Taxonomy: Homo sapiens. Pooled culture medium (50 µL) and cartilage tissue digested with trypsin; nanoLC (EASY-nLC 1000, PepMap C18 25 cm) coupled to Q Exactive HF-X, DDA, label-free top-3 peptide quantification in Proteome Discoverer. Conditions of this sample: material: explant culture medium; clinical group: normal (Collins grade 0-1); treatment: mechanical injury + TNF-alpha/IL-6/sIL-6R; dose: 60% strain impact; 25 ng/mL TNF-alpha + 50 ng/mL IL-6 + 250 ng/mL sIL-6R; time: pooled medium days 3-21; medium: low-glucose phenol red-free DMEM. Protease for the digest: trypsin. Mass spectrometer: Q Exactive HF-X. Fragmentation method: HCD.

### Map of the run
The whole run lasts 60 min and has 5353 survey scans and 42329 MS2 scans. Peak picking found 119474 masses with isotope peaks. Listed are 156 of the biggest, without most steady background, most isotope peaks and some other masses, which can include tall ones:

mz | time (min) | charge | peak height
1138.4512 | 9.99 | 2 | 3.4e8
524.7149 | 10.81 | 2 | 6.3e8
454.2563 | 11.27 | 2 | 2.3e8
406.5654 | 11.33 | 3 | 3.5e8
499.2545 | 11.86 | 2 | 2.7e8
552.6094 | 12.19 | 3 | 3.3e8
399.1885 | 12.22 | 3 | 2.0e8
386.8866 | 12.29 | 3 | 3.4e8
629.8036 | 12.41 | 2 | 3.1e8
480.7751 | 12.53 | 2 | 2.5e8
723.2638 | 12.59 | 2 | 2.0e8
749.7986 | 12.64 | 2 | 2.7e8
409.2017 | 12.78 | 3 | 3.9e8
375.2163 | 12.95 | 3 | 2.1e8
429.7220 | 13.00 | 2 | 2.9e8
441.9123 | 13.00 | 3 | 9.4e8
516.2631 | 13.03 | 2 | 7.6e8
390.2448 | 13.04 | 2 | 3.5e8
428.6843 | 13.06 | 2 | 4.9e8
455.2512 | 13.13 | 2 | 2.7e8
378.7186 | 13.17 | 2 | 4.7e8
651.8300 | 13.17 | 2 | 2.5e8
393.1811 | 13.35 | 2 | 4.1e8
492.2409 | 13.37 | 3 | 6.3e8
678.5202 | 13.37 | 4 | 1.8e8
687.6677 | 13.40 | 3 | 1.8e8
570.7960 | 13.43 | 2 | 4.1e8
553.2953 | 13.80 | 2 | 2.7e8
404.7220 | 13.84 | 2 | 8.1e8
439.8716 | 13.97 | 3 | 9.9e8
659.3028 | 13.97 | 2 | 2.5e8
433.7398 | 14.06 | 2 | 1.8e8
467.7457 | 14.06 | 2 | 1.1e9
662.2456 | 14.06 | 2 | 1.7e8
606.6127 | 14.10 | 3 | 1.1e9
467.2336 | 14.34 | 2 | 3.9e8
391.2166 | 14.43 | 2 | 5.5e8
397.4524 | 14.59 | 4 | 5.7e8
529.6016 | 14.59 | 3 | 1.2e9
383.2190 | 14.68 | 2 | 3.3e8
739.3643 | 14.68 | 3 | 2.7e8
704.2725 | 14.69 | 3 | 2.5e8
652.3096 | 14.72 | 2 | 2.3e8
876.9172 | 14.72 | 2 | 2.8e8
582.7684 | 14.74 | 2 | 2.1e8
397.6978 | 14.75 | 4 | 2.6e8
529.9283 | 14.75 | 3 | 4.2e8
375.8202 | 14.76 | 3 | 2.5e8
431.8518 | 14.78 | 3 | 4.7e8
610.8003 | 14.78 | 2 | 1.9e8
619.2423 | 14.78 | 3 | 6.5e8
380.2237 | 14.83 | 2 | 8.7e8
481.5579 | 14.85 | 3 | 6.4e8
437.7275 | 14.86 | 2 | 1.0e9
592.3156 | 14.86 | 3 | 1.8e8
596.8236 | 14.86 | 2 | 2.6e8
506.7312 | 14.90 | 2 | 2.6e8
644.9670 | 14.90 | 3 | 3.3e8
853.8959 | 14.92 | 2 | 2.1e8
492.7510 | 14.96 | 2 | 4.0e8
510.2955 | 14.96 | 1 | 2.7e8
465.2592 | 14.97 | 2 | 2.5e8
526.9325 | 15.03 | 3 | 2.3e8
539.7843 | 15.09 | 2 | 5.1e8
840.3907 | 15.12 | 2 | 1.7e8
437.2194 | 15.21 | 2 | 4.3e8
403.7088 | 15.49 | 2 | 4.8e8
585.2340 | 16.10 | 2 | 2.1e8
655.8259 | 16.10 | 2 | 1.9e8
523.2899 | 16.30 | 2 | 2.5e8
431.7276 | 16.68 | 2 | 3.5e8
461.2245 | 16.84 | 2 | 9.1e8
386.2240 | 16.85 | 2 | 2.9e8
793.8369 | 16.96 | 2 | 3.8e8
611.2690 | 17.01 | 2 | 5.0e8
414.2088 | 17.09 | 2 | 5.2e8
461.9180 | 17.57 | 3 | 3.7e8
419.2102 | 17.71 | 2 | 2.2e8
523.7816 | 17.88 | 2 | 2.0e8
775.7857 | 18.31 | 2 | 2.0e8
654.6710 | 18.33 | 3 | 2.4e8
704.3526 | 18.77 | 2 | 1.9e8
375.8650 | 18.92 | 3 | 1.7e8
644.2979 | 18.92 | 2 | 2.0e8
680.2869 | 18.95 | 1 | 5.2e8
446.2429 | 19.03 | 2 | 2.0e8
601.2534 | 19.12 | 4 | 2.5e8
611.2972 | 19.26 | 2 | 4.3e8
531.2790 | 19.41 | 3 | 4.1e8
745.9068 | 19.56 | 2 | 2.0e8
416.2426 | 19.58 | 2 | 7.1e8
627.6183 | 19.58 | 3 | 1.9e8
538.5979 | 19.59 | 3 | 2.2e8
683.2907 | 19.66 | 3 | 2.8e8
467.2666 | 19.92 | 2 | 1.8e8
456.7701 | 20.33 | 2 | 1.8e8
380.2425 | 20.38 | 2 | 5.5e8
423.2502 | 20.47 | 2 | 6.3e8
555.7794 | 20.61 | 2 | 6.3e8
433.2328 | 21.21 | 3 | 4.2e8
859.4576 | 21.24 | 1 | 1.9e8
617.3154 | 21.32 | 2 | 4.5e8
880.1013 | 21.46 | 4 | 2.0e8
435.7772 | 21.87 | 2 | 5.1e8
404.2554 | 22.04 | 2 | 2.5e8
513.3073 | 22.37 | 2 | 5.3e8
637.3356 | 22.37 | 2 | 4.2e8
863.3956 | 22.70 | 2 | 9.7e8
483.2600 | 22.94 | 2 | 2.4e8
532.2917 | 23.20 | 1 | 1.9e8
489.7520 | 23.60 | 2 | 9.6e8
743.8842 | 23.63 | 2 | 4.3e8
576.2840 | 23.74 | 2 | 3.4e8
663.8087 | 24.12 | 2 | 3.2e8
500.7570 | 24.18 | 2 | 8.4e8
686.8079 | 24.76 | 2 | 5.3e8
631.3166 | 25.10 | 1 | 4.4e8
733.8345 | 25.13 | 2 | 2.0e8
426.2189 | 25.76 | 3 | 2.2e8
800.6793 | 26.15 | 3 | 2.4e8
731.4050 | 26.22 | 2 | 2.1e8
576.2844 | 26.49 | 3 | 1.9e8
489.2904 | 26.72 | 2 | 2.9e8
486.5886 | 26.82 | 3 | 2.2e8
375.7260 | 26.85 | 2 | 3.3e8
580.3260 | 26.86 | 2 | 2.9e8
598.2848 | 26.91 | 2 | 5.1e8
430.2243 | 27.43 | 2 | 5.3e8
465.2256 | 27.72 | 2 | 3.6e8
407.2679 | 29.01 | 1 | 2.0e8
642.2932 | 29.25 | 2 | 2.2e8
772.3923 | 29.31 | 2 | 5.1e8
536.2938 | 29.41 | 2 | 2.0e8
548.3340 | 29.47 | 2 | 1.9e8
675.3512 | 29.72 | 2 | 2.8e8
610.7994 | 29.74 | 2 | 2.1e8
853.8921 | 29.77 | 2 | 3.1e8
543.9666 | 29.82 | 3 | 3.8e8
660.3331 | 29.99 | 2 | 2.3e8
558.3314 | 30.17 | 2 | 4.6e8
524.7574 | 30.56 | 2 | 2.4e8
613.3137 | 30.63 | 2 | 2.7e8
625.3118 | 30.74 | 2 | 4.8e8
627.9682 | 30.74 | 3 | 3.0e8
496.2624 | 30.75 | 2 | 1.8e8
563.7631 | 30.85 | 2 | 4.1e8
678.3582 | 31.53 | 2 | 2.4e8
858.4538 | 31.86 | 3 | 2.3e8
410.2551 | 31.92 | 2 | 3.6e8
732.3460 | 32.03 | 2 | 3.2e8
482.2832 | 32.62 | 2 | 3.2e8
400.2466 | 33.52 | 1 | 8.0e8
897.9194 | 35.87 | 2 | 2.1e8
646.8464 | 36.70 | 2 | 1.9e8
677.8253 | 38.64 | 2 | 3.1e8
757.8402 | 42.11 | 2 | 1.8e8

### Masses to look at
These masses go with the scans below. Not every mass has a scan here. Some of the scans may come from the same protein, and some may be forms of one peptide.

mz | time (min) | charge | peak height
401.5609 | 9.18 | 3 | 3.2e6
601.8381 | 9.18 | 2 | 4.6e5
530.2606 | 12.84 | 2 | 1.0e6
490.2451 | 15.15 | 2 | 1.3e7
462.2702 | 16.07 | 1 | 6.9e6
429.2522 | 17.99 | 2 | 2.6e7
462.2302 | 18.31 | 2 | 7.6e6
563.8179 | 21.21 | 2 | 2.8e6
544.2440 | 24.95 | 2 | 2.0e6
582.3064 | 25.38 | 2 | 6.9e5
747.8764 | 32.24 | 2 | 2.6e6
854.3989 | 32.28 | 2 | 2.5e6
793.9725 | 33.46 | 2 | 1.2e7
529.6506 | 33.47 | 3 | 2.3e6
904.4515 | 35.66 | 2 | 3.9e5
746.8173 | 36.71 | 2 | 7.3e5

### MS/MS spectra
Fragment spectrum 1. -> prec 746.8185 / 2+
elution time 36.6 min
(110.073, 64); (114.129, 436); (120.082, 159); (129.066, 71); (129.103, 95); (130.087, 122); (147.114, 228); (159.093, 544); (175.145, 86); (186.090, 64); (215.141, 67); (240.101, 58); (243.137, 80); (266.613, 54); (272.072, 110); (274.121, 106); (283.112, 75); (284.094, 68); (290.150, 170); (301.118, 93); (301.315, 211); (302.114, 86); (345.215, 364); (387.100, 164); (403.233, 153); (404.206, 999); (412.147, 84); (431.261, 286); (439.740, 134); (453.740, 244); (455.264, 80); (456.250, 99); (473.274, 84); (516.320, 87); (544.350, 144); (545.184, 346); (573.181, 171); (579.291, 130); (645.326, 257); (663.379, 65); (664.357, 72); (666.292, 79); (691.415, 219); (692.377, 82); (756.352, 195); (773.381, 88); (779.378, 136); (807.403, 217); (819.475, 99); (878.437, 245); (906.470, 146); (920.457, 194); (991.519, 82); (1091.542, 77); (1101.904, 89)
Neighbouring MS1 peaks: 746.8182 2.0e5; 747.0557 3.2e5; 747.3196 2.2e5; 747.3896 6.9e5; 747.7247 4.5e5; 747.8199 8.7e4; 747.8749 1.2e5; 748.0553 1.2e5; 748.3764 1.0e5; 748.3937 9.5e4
Likeliest peptide: (pyro)-QC(cam)DWFQGDQPTK
Estimated probability: 99%
From: Collagen alpha-3(VI) chain (COL6A3, P12111)
Peak assignments:
120.08: immonium F
129.10: y1-H2O
130.09: y1-NH3
147.11: y1
159.09: immonium W
272.07: b2
301.12: internal QGD
345.22: y3
387.10: b3
455.26: y4-H2O
456.25: y4-NH3
473.27: y4
545.18: a4
573.18: b4
645.33: y6
756.35: y7-NH3
773.38: y7
920.46: y8

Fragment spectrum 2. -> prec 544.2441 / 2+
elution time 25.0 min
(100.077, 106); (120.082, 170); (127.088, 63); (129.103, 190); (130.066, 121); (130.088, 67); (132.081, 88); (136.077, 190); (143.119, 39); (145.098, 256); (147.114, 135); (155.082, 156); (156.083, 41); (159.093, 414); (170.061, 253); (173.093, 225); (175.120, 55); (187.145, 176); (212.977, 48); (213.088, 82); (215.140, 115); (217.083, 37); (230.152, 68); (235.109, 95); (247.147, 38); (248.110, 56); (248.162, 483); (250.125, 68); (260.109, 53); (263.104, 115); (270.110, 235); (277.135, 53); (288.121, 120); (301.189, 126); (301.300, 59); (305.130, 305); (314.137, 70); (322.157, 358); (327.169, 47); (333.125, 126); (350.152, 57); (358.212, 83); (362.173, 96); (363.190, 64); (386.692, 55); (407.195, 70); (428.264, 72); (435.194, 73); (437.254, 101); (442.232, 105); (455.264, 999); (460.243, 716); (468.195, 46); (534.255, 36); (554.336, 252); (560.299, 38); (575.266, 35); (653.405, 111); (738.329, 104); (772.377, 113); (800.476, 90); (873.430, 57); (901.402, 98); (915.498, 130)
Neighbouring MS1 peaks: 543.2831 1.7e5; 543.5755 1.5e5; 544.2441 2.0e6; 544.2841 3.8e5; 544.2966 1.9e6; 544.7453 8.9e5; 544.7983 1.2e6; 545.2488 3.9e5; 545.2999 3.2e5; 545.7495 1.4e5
Likeliest peptide: WYYDPN(deam)TK
Estimated probability: 99%
From: Collagen alpha-3(VI) chain (COL6A3, P12111)
Peak assignments:
129.10: y1-H2O
130.09: y1-NH3
136.08: immonium Y
147.11: y1
159.09: immonium W
230.15: y2-H2O
248.16: y2
314.14: internal PN(deam)T
322.16: a2
350.15: b2
363.19: y3
442.23: y4-H2O
460.24: y4
575.27: y5
738.33: y6
901.40: y7

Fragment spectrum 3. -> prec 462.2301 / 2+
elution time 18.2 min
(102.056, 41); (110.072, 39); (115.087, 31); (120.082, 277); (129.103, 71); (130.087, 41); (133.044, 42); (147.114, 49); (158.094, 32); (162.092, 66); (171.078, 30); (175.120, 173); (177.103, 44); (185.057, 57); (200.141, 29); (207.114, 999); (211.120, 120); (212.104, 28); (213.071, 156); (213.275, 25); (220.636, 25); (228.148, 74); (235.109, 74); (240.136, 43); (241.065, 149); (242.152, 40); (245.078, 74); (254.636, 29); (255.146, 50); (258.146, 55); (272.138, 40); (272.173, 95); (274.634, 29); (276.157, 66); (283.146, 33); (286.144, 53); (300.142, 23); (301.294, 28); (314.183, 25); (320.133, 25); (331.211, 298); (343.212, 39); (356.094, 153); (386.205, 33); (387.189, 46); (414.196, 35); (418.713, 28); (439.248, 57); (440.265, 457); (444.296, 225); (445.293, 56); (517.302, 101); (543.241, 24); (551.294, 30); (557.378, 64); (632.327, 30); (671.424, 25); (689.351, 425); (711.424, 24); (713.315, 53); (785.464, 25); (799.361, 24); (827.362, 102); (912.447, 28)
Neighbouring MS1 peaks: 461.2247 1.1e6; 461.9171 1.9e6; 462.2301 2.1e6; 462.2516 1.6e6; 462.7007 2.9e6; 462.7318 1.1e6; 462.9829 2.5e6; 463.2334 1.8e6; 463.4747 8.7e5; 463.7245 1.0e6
Likeliest peptide: SFGDLQEK
Estimated probability: 99%
From: Collagen alpha-3(VI) chain (COL6A3, P12111)
Peak assignments:
102.06: immonium E
120.08: immonium F
129.10: y1-H2O
130.09: y1-NH3
147.11: y1
207.11: a2
235.11: b2
258.15: y2-H2O
276.16: y2
286.14: internal GDL
386.21: y3-H2O
387.19: y3-NH3
418.71: y7++
517.30: y4
632.33: y5
689.35: y6
Looks chimeric with: ARPNC(cam)GGNLLGVR (3+, m/z 461.92): y1 175.12, b2 228.15, y3 331.21, y4 444.30, y5 557.38, y6 671.42, b7 713.32, y8 785.46, b8 827.36

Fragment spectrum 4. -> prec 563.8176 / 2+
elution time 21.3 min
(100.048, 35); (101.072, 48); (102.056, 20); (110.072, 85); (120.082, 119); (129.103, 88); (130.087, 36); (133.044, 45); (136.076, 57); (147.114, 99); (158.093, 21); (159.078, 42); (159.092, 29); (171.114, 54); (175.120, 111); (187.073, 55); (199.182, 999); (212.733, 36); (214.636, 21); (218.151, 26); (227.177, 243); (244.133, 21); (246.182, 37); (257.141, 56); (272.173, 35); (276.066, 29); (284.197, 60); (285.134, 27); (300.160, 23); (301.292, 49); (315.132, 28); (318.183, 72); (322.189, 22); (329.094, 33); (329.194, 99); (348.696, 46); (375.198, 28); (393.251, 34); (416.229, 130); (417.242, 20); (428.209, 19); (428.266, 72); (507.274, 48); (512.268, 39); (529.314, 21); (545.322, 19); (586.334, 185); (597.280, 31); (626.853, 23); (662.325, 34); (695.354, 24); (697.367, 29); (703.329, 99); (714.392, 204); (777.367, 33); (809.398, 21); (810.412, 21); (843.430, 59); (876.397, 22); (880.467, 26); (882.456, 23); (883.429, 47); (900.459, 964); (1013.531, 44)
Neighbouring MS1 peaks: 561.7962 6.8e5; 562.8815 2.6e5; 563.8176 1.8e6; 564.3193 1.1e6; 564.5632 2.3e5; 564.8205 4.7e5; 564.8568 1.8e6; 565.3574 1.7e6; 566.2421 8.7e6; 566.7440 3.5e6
Likeliest peptide: LIGEQGISGPR
Estimated probability: 99%
From: Collagen alpha-3(VI) chain (COL6A3, P12111)
Peak assignments:
101.07: immonium Q
102.06: immonium E
158.09: y1-NH3
159.08: internal GE-CO
171.11: internal IG
175.12: y1
187.07: internal GE
199.18: a2
227.18: b2
272.17: y2
284.20: b3
315.13: internal GEQ
329.19: y3
348.70: y7-H2O++
416.23: y4
507.27: y10++
529.31: y5
586.33: y6
697.37: y7-NH3
714.39: y7
843.43: y8
882.46: y9-H2O
883.43: y9-NH3
900.46: y9
1013.53: y10

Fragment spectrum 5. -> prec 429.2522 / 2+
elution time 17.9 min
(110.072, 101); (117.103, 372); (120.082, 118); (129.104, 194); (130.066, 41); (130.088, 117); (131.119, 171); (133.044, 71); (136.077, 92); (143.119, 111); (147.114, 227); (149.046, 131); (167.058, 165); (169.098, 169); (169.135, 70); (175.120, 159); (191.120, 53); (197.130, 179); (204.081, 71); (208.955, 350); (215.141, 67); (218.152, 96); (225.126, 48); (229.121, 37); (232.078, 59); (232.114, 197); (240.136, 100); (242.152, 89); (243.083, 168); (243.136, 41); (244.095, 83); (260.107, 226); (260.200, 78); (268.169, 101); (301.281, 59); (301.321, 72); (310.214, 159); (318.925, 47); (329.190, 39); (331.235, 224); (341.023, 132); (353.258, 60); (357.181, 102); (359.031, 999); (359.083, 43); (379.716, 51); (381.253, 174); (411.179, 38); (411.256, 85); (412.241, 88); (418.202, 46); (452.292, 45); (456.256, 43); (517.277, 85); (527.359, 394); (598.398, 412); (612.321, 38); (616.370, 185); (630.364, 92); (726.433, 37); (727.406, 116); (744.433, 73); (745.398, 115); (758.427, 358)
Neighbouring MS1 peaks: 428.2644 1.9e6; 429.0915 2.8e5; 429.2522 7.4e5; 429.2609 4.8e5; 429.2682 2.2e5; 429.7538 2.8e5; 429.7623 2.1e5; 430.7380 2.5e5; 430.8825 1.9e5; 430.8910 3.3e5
Likeliest peptide: VC(cam)APVLAK
Estimated probability: 99%
From: Collagen alpha-3(VI) chain (COL6A3, P12111)
Peak assignments:
129.10: y1-H2O
130.09: y1-NH3
133.04: immonium C(cam)
147.11: y1
218.15: y2
232.11: a2
260.11: b2
268.17: internal APV
310.21: internal PVL
331.24: y3
379.72: y7++
381.25: internal APVL
527.36: y5
598.40: y6
758.43: y7

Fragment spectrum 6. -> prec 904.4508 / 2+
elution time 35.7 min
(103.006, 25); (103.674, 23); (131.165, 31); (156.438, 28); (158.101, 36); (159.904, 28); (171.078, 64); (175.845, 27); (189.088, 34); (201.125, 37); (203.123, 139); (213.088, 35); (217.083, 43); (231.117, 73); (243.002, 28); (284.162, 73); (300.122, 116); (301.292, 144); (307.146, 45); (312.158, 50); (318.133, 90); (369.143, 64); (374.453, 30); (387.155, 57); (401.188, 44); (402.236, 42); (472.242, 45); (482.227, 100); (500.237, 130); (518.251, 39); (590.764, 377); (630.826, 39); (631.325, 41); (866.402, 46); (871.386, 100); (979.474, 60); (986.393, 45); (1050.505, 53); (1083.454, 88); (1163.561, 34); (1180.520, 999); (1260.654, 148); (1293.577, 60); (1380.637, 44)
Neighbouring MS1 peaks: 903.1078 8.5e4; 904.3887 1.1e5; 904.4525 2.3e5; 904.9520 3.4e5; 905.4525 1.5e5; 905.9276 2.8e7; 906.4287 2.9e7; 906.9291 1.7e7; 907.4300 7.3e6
Likeliest peptide: MVSTEPLALTETDIC(cam)K
Estimated probability: 90%
From: Collagen alpha-3(VI) chain (COL6A3, P12111)
Peak assignments:
203.12: a2
231.12: b2
307.15: y2
401.19: b4-H2O
630.83: y11++
631.33: y11++ isotope
866.40: y7
979.47: y8
1050.51: y9
1260.65: y11

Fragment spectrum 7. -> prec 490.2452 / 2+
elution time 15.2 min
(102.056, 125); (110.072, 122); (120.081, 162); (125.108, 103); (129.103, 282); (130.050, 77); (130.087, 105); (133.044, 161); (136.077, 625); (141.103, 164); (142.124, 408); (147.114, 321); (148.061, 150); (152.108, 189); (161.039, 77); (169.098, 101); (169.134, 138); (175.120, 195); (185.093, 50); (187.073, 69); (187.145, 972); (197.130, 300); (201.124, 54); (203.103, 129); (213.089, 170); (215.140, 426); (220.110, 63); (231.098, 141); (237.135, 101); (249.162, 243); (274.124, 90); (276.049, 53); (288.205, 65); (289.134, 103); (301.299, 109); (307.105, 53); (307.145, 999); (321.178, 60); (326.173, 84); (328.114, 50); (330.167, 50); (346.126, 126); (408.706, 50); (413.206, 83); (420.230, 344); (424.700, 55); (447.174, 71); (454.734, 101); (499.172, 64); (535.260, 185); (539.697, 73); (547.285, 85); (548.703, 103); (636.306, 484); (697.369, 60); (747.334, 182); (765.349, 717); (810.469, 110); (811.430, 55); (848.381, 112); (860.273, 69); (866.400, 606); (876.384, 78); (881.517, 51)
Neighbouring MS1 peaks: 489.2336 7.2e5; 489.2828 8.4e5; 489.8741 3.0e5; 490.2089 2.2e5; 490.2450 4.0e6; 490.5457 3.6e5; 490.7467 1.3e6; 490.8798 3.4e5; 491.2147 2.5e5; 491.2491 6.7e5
Likeliest peptide: LTETDIC(cam)K
Estimated probability: 99%
From: Collagen alpha-3(VI) chain (COL6A3, P12111)
Peak assignments:
102.06: immonium E
129.10: y1-H2O
130.09: y1-NH3
133.04: immonium C(cam)
147.11: y1
187.15: a2
197.13: b2-H2O
203.10: internal TE-CO
213.09: internal TE-H2O
215.14: b2
231.10: internal TE
274.12: internal IC(cam)
289.13: y2-H2O
307.15: y2
326.17: b3-H2O
328.11: internal ETD-H2O
330.17: internal TDI
346.13: internal ETD
420.23: y3
424.70: y7-H2O++
447.17: internal TETD
535.26: y4
636.31: y5
747.33: y6-H2O
765.35: y6
848.38: y7-H2O
866.40: y7

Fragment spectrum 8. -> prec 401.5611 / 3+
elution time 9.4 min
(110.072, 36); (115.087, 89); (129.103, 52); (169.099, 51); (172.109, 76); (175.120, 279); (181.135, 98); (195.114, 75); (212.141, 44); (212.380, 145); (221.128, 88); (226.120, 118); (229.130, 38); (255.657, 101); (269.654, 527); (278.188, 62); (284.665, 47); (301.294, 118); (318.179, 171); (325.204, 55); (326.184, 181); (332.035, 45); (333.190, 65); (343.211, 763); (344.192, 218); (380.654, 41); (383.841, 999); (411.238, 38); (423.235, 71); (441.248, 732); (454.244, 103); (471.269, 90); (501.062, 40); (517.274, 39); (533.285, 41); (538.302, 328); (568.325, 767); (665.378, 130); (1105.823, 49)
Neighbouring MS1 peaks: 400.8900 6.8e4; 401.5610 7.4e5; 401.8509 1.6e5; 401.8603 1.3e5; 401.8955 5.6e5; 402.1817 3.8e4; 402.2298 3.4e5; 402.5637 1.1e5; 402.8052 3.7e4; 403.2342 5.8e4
Likeliest peptide: KSQPPPPQPAR
Estimated probability: 99%
From: Collagen alpha-3(VI) chain (COL6A3, P12111)
Peak assignments:
169.10: internal PA
172.11: y3++
175.12: y1
195.11: internal PP
221.13: b4++
226.12: internal QP
229.13: y2-NH3
269.65: b5++
284.67: y5++
318.18: b6++
326.18: b3-H2O
333.19: y6++
343.21: y3
344.19: b3
423.24: b4-H2O
441.25: b4
454.24: y4-NH3
471.27: y4
538.30: b5
568.33: y5
665.38: y6

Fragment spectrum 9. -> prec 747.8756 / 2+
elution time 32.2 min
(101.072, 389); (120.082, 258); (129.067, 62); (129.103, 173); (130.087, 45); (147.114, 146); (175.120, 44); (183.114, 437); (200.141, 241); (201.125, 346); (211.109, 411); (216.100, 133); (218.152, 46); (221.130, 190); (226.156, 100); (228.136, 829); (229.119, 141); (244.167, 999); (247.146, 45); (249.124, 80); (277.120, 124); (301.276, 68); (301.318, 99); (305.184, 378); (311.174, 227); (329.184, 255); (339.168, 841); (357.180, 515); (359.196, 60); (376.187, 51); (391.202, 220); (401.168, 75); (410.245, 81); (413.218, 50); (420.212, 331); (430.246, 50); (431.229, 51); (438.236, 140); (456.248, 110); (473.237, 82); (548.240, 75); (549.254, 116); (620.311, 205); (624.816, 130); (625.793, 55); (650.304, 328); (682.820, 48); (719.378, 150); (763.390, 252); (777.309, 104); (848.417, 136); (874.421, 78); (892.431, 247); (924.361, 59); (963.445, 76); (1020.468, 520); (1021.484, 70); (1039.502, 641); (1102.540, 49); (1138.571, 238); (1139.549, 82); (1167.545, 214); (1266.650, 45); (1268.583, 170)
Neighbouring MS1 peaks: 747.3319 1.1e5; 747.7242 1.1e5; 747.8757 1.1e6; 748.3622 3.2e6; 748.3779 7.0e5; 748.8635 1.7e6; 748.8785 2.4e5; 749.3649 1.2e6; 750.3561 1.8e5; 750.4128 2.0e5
Likeliest peptide: EVQVFEITEN(deam)SAK
Estimated probability: 99%
From: Collagen alpha-3(VI) chain (COL6A3, P12111)
Peak assignments:
101.07: immonium Q
120.08: immonium F
129.10: y1-H2O
130.09: y1-NH3
147.11: y1
200.14: y2-H2O
201.13: a2
211.11: b2-H2O
218.15: y2
228.14: internal VQ
229.12: b2
247.15: internal VF
249.12: internal FE-CO
277.12: internal FE
305.18: y3
329.18: a3
339.17: b3-H2O
357.18: b3
376.19: internal VFE
420.21: y4
438.24: b4-H2O
456.25: b4
549.25: y5
624.82: y11-H2O++
650.30: y6
763.39: y7
874.42: y8-H2O
892.43: y8
1021.48: y9-H2O
1039.50: y9
1138.57: y10

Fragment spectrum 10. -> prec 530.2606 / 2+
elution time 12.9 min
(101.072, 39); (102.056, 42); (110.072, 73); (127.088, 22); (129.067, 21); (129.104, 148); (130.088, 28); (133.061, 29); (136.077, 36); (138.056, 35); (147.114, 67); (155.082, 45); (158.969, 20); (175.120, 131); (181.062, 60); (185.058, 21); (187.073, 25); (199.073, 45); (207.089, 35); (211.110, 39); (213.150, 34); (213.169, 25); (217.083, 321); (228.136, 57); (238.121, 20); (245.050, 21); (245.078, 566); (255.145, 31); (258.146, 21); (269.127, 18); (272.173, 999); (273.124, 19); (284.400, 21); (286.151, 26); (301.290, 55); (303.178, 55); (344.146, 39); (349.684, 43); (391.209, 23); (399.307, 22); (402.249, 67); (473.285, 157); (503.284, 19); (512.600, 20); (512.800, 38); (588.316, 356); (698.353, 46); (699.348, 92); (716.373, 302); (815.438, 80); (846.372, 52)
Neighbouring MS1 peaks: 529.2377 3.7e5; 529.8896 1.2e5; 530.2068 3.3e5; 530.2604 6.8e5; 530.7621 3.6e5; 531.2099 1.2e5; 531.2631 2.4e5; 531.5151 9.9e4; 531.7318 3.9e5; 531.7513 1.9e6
Likeliest peptide: DEVQN(deam)AVQR
Estimated probability: 99%
From: Collagen alpha-3(VI) chain (COL6A3, P12111)
Peak assignments:
101.07: immonium Q
102.06: immonium E
175.12: y1
187.07: internal N(deam)A
217.08: a2
228.14: internal VQ
245.08: b2
286.15: y2-NH3
303.18: y2
344.15: b3
402.25: y3
473.29: y4
588.32: y5
699.35: y6-NH3
716.37: y6
815.44: y7

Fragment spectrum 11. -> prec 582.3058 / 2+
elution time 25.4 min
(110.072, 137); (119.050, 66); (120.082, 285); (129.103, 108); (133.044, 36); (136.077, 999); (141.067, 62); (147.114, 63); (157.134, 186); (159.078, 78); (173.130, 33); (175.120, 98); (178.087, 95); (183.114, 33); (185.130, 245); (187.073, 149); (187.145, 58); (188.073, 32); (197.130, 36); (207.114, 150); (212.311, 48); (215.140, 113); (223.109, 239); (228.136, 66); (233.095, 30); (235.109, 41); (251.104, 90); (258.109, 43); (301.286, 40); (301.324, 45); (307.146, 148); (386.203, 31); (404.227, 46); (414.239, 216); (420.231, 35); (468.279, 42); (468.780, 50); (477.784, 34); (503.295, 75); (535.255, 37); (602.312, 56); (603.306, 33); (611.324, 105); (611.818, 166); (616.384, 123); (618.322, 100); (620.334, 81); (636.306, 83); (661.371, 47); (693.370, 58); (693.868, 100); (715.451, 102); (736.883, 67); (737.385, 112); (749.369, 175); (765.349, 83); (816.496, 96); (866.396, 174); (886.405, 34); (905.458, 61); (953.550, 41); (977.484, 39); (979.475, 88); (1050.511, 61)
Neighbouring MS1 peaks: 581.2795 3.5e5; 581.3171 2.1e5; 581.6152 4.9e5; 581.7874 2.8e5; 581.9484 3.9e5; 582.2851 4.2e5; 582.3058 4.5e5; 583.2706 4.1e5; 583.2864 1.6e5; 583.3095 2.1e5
Against scan 7, the neutral mass is about 184.12 Da heavier. The peaks in common include scan 7's y1, y2, y3, y4, y5, y6 and y7.
Likeliest peptide: LALTETDIC(cam)K
Estimated probability: 99%
From: Collagen alpha-3(VI) chain (COL6A3, P12111)
Peak assignments:
129.10: y1-H2O
133.04: immonium C(cam)
147.11: y1
157.13: a2
185.13: b2
307.15: y2
420.23: y3
535.26: y4
636.31: y5
765.35: y6
866.40: y7
979.48: y8
1050.51: y9

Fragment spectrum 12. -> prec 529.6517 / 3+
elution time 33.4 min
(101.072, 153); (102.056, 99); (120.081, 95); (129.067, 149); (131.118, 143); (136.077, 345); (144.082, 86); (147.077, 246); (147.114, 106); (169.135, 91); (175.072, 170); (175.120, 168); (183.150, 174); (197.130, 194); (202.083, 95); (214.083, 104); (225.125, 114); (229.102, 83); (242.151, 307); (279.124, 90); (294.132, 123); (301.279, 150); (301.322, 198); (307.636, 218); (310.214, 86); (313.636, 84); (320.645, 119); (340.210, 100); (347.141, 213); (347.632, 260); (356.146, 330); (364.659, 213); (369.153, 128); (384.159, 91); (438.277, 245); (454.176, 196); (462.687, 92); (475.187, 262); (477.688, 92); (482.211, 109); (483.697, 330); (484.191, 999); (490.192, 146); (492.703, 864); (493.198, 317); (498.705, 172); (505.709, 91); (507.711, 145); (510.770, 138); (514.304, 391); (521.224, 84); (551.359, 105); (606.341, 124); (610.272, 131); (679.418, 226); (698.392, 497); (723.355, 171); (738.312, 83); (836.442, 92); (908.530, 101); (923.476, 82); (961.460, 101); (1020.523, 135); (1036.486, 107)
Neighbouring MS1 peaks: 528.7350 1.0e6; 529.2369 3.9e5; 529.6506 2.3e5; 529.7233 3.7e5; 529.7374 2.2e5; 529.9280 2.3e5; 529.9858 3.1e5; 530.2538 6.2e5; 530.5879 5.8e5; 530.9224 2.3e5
Likeliest peptide: LQPVLQPLPSPGVGGK
Estimated probability: 90%
From: Collagen alpha-3(VI) chain (COL6A3, P12111)
Peak assignments:
101.07: immonium Q
147.11: y1
225.13: b2-NH3
242.15: b2
438.28: b4
514.30: y6
551.36: b5
679.42: b6
698.39: y8
908.53: y10

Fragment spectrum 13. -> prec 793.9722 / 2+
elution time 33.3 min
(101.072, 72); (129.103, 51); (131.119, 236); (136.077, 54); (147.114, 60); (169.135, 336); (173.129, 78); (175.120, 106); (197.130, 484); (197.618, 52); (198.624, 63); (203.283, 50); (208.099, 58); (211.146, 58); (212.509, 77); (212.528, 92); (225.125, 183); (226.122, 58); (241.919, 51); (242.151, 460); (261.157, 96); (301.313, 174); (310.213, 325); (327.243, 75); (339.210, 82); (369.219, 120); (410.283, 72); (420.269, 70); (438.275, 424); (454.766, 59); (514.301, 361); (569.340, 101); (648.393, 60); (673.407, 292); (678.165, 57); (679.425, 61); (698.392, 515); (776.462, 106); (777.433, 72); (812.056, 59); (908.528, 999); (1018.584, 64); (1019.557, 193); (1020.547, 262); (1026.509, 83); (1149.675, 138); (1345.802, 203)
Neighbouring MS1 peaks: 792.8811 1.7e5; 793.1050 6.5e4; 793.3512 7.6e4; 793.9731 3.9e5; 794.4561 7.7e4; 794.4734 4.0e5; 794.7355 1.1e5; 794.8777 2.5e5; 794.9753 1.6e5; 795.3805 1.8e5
Same neutral mass as scan 12, at another charge and at about the same time. Recurring here: that scan's b2, b4, b6, y1, y6, y8 and y10.
Likeliest peptide: LQPVLQPLPSPGVGGK
Estimated probability: 99%
From: Collagen alpha-3(VI) chain (COL6A3, P12111)
Peak assignments:
101.07: immonium Q
129.10: y1-H2O
147.11: y1
169.14: internal PV-CO
197.13: internal PV
211.15: internal PL
225.13: b2-NH3
226.12: internal QP
242.15: b2
261.16: y3
310.21: internal PVL
339.21: b3
420.27: b4-H2O
438.28: b4
454.77: y10++
514.30: y6
673.41: y14++
679.43: b6
698.39: y8
776.46: b7
908.53: y10
1018.58: y11-H2O
1019.56: y11-NH3
1149.68: y12
1345.80: y14

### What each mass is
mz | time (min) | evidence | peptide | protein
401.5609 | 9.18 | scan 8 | KSQPPPPQPAR | COL6A3
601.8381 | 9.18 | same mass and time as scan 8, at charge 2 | KSQPPPPQPAR | COL6A3
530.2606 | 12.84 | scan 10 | DEVQN(deam)AVQR | COL6A3
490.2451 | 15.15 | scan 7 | LTETDIC(cam)K | COL6A3
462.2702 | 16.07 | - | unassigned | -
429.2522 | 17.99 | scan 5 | VC(cam)APVLAK | COL6A3
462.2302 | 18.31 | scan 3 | SFGDLQEK | COL6A3
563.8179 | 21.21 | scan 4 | LIGEQGISGPR | COL6A3
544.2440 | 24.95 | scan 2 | WYYDPN(deam)TK | COL6A3
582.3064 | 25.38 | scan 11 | LALTETDIC(cam)K | COL6A3
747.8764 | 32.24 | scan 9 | EVQVFEITEN(deam)SAK | COL6A3
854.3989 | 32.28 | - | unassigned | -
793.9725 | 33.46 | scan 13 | LQPVLQPLPSPGVGGK | COL6A3
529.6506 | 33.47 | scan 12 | LQPVLQPLPSPGVGGK | COL6A3
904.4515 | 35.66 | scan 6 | MVSTEPLALTETDIC(cam)K | COL6A3
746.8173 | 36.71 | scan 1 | (pyro)-QC(cam)DWFQGDQPTK | COL6A3

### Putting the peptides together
- Scans 1, 2, 3, 4, 5, 6, 7, 8, 9, 10, 11, 12 and 13: 12 peptides of Collagen alpha-3(VI) chain (COL6A3, P12111). These scans cover residues 407-414, 1216-1231, 1293-1301, 2241-2251, 2835-2846, 2994-3006, 3078-3088, 3098-3113, 3128-3135 and 3161-3168 of its 3177 residues.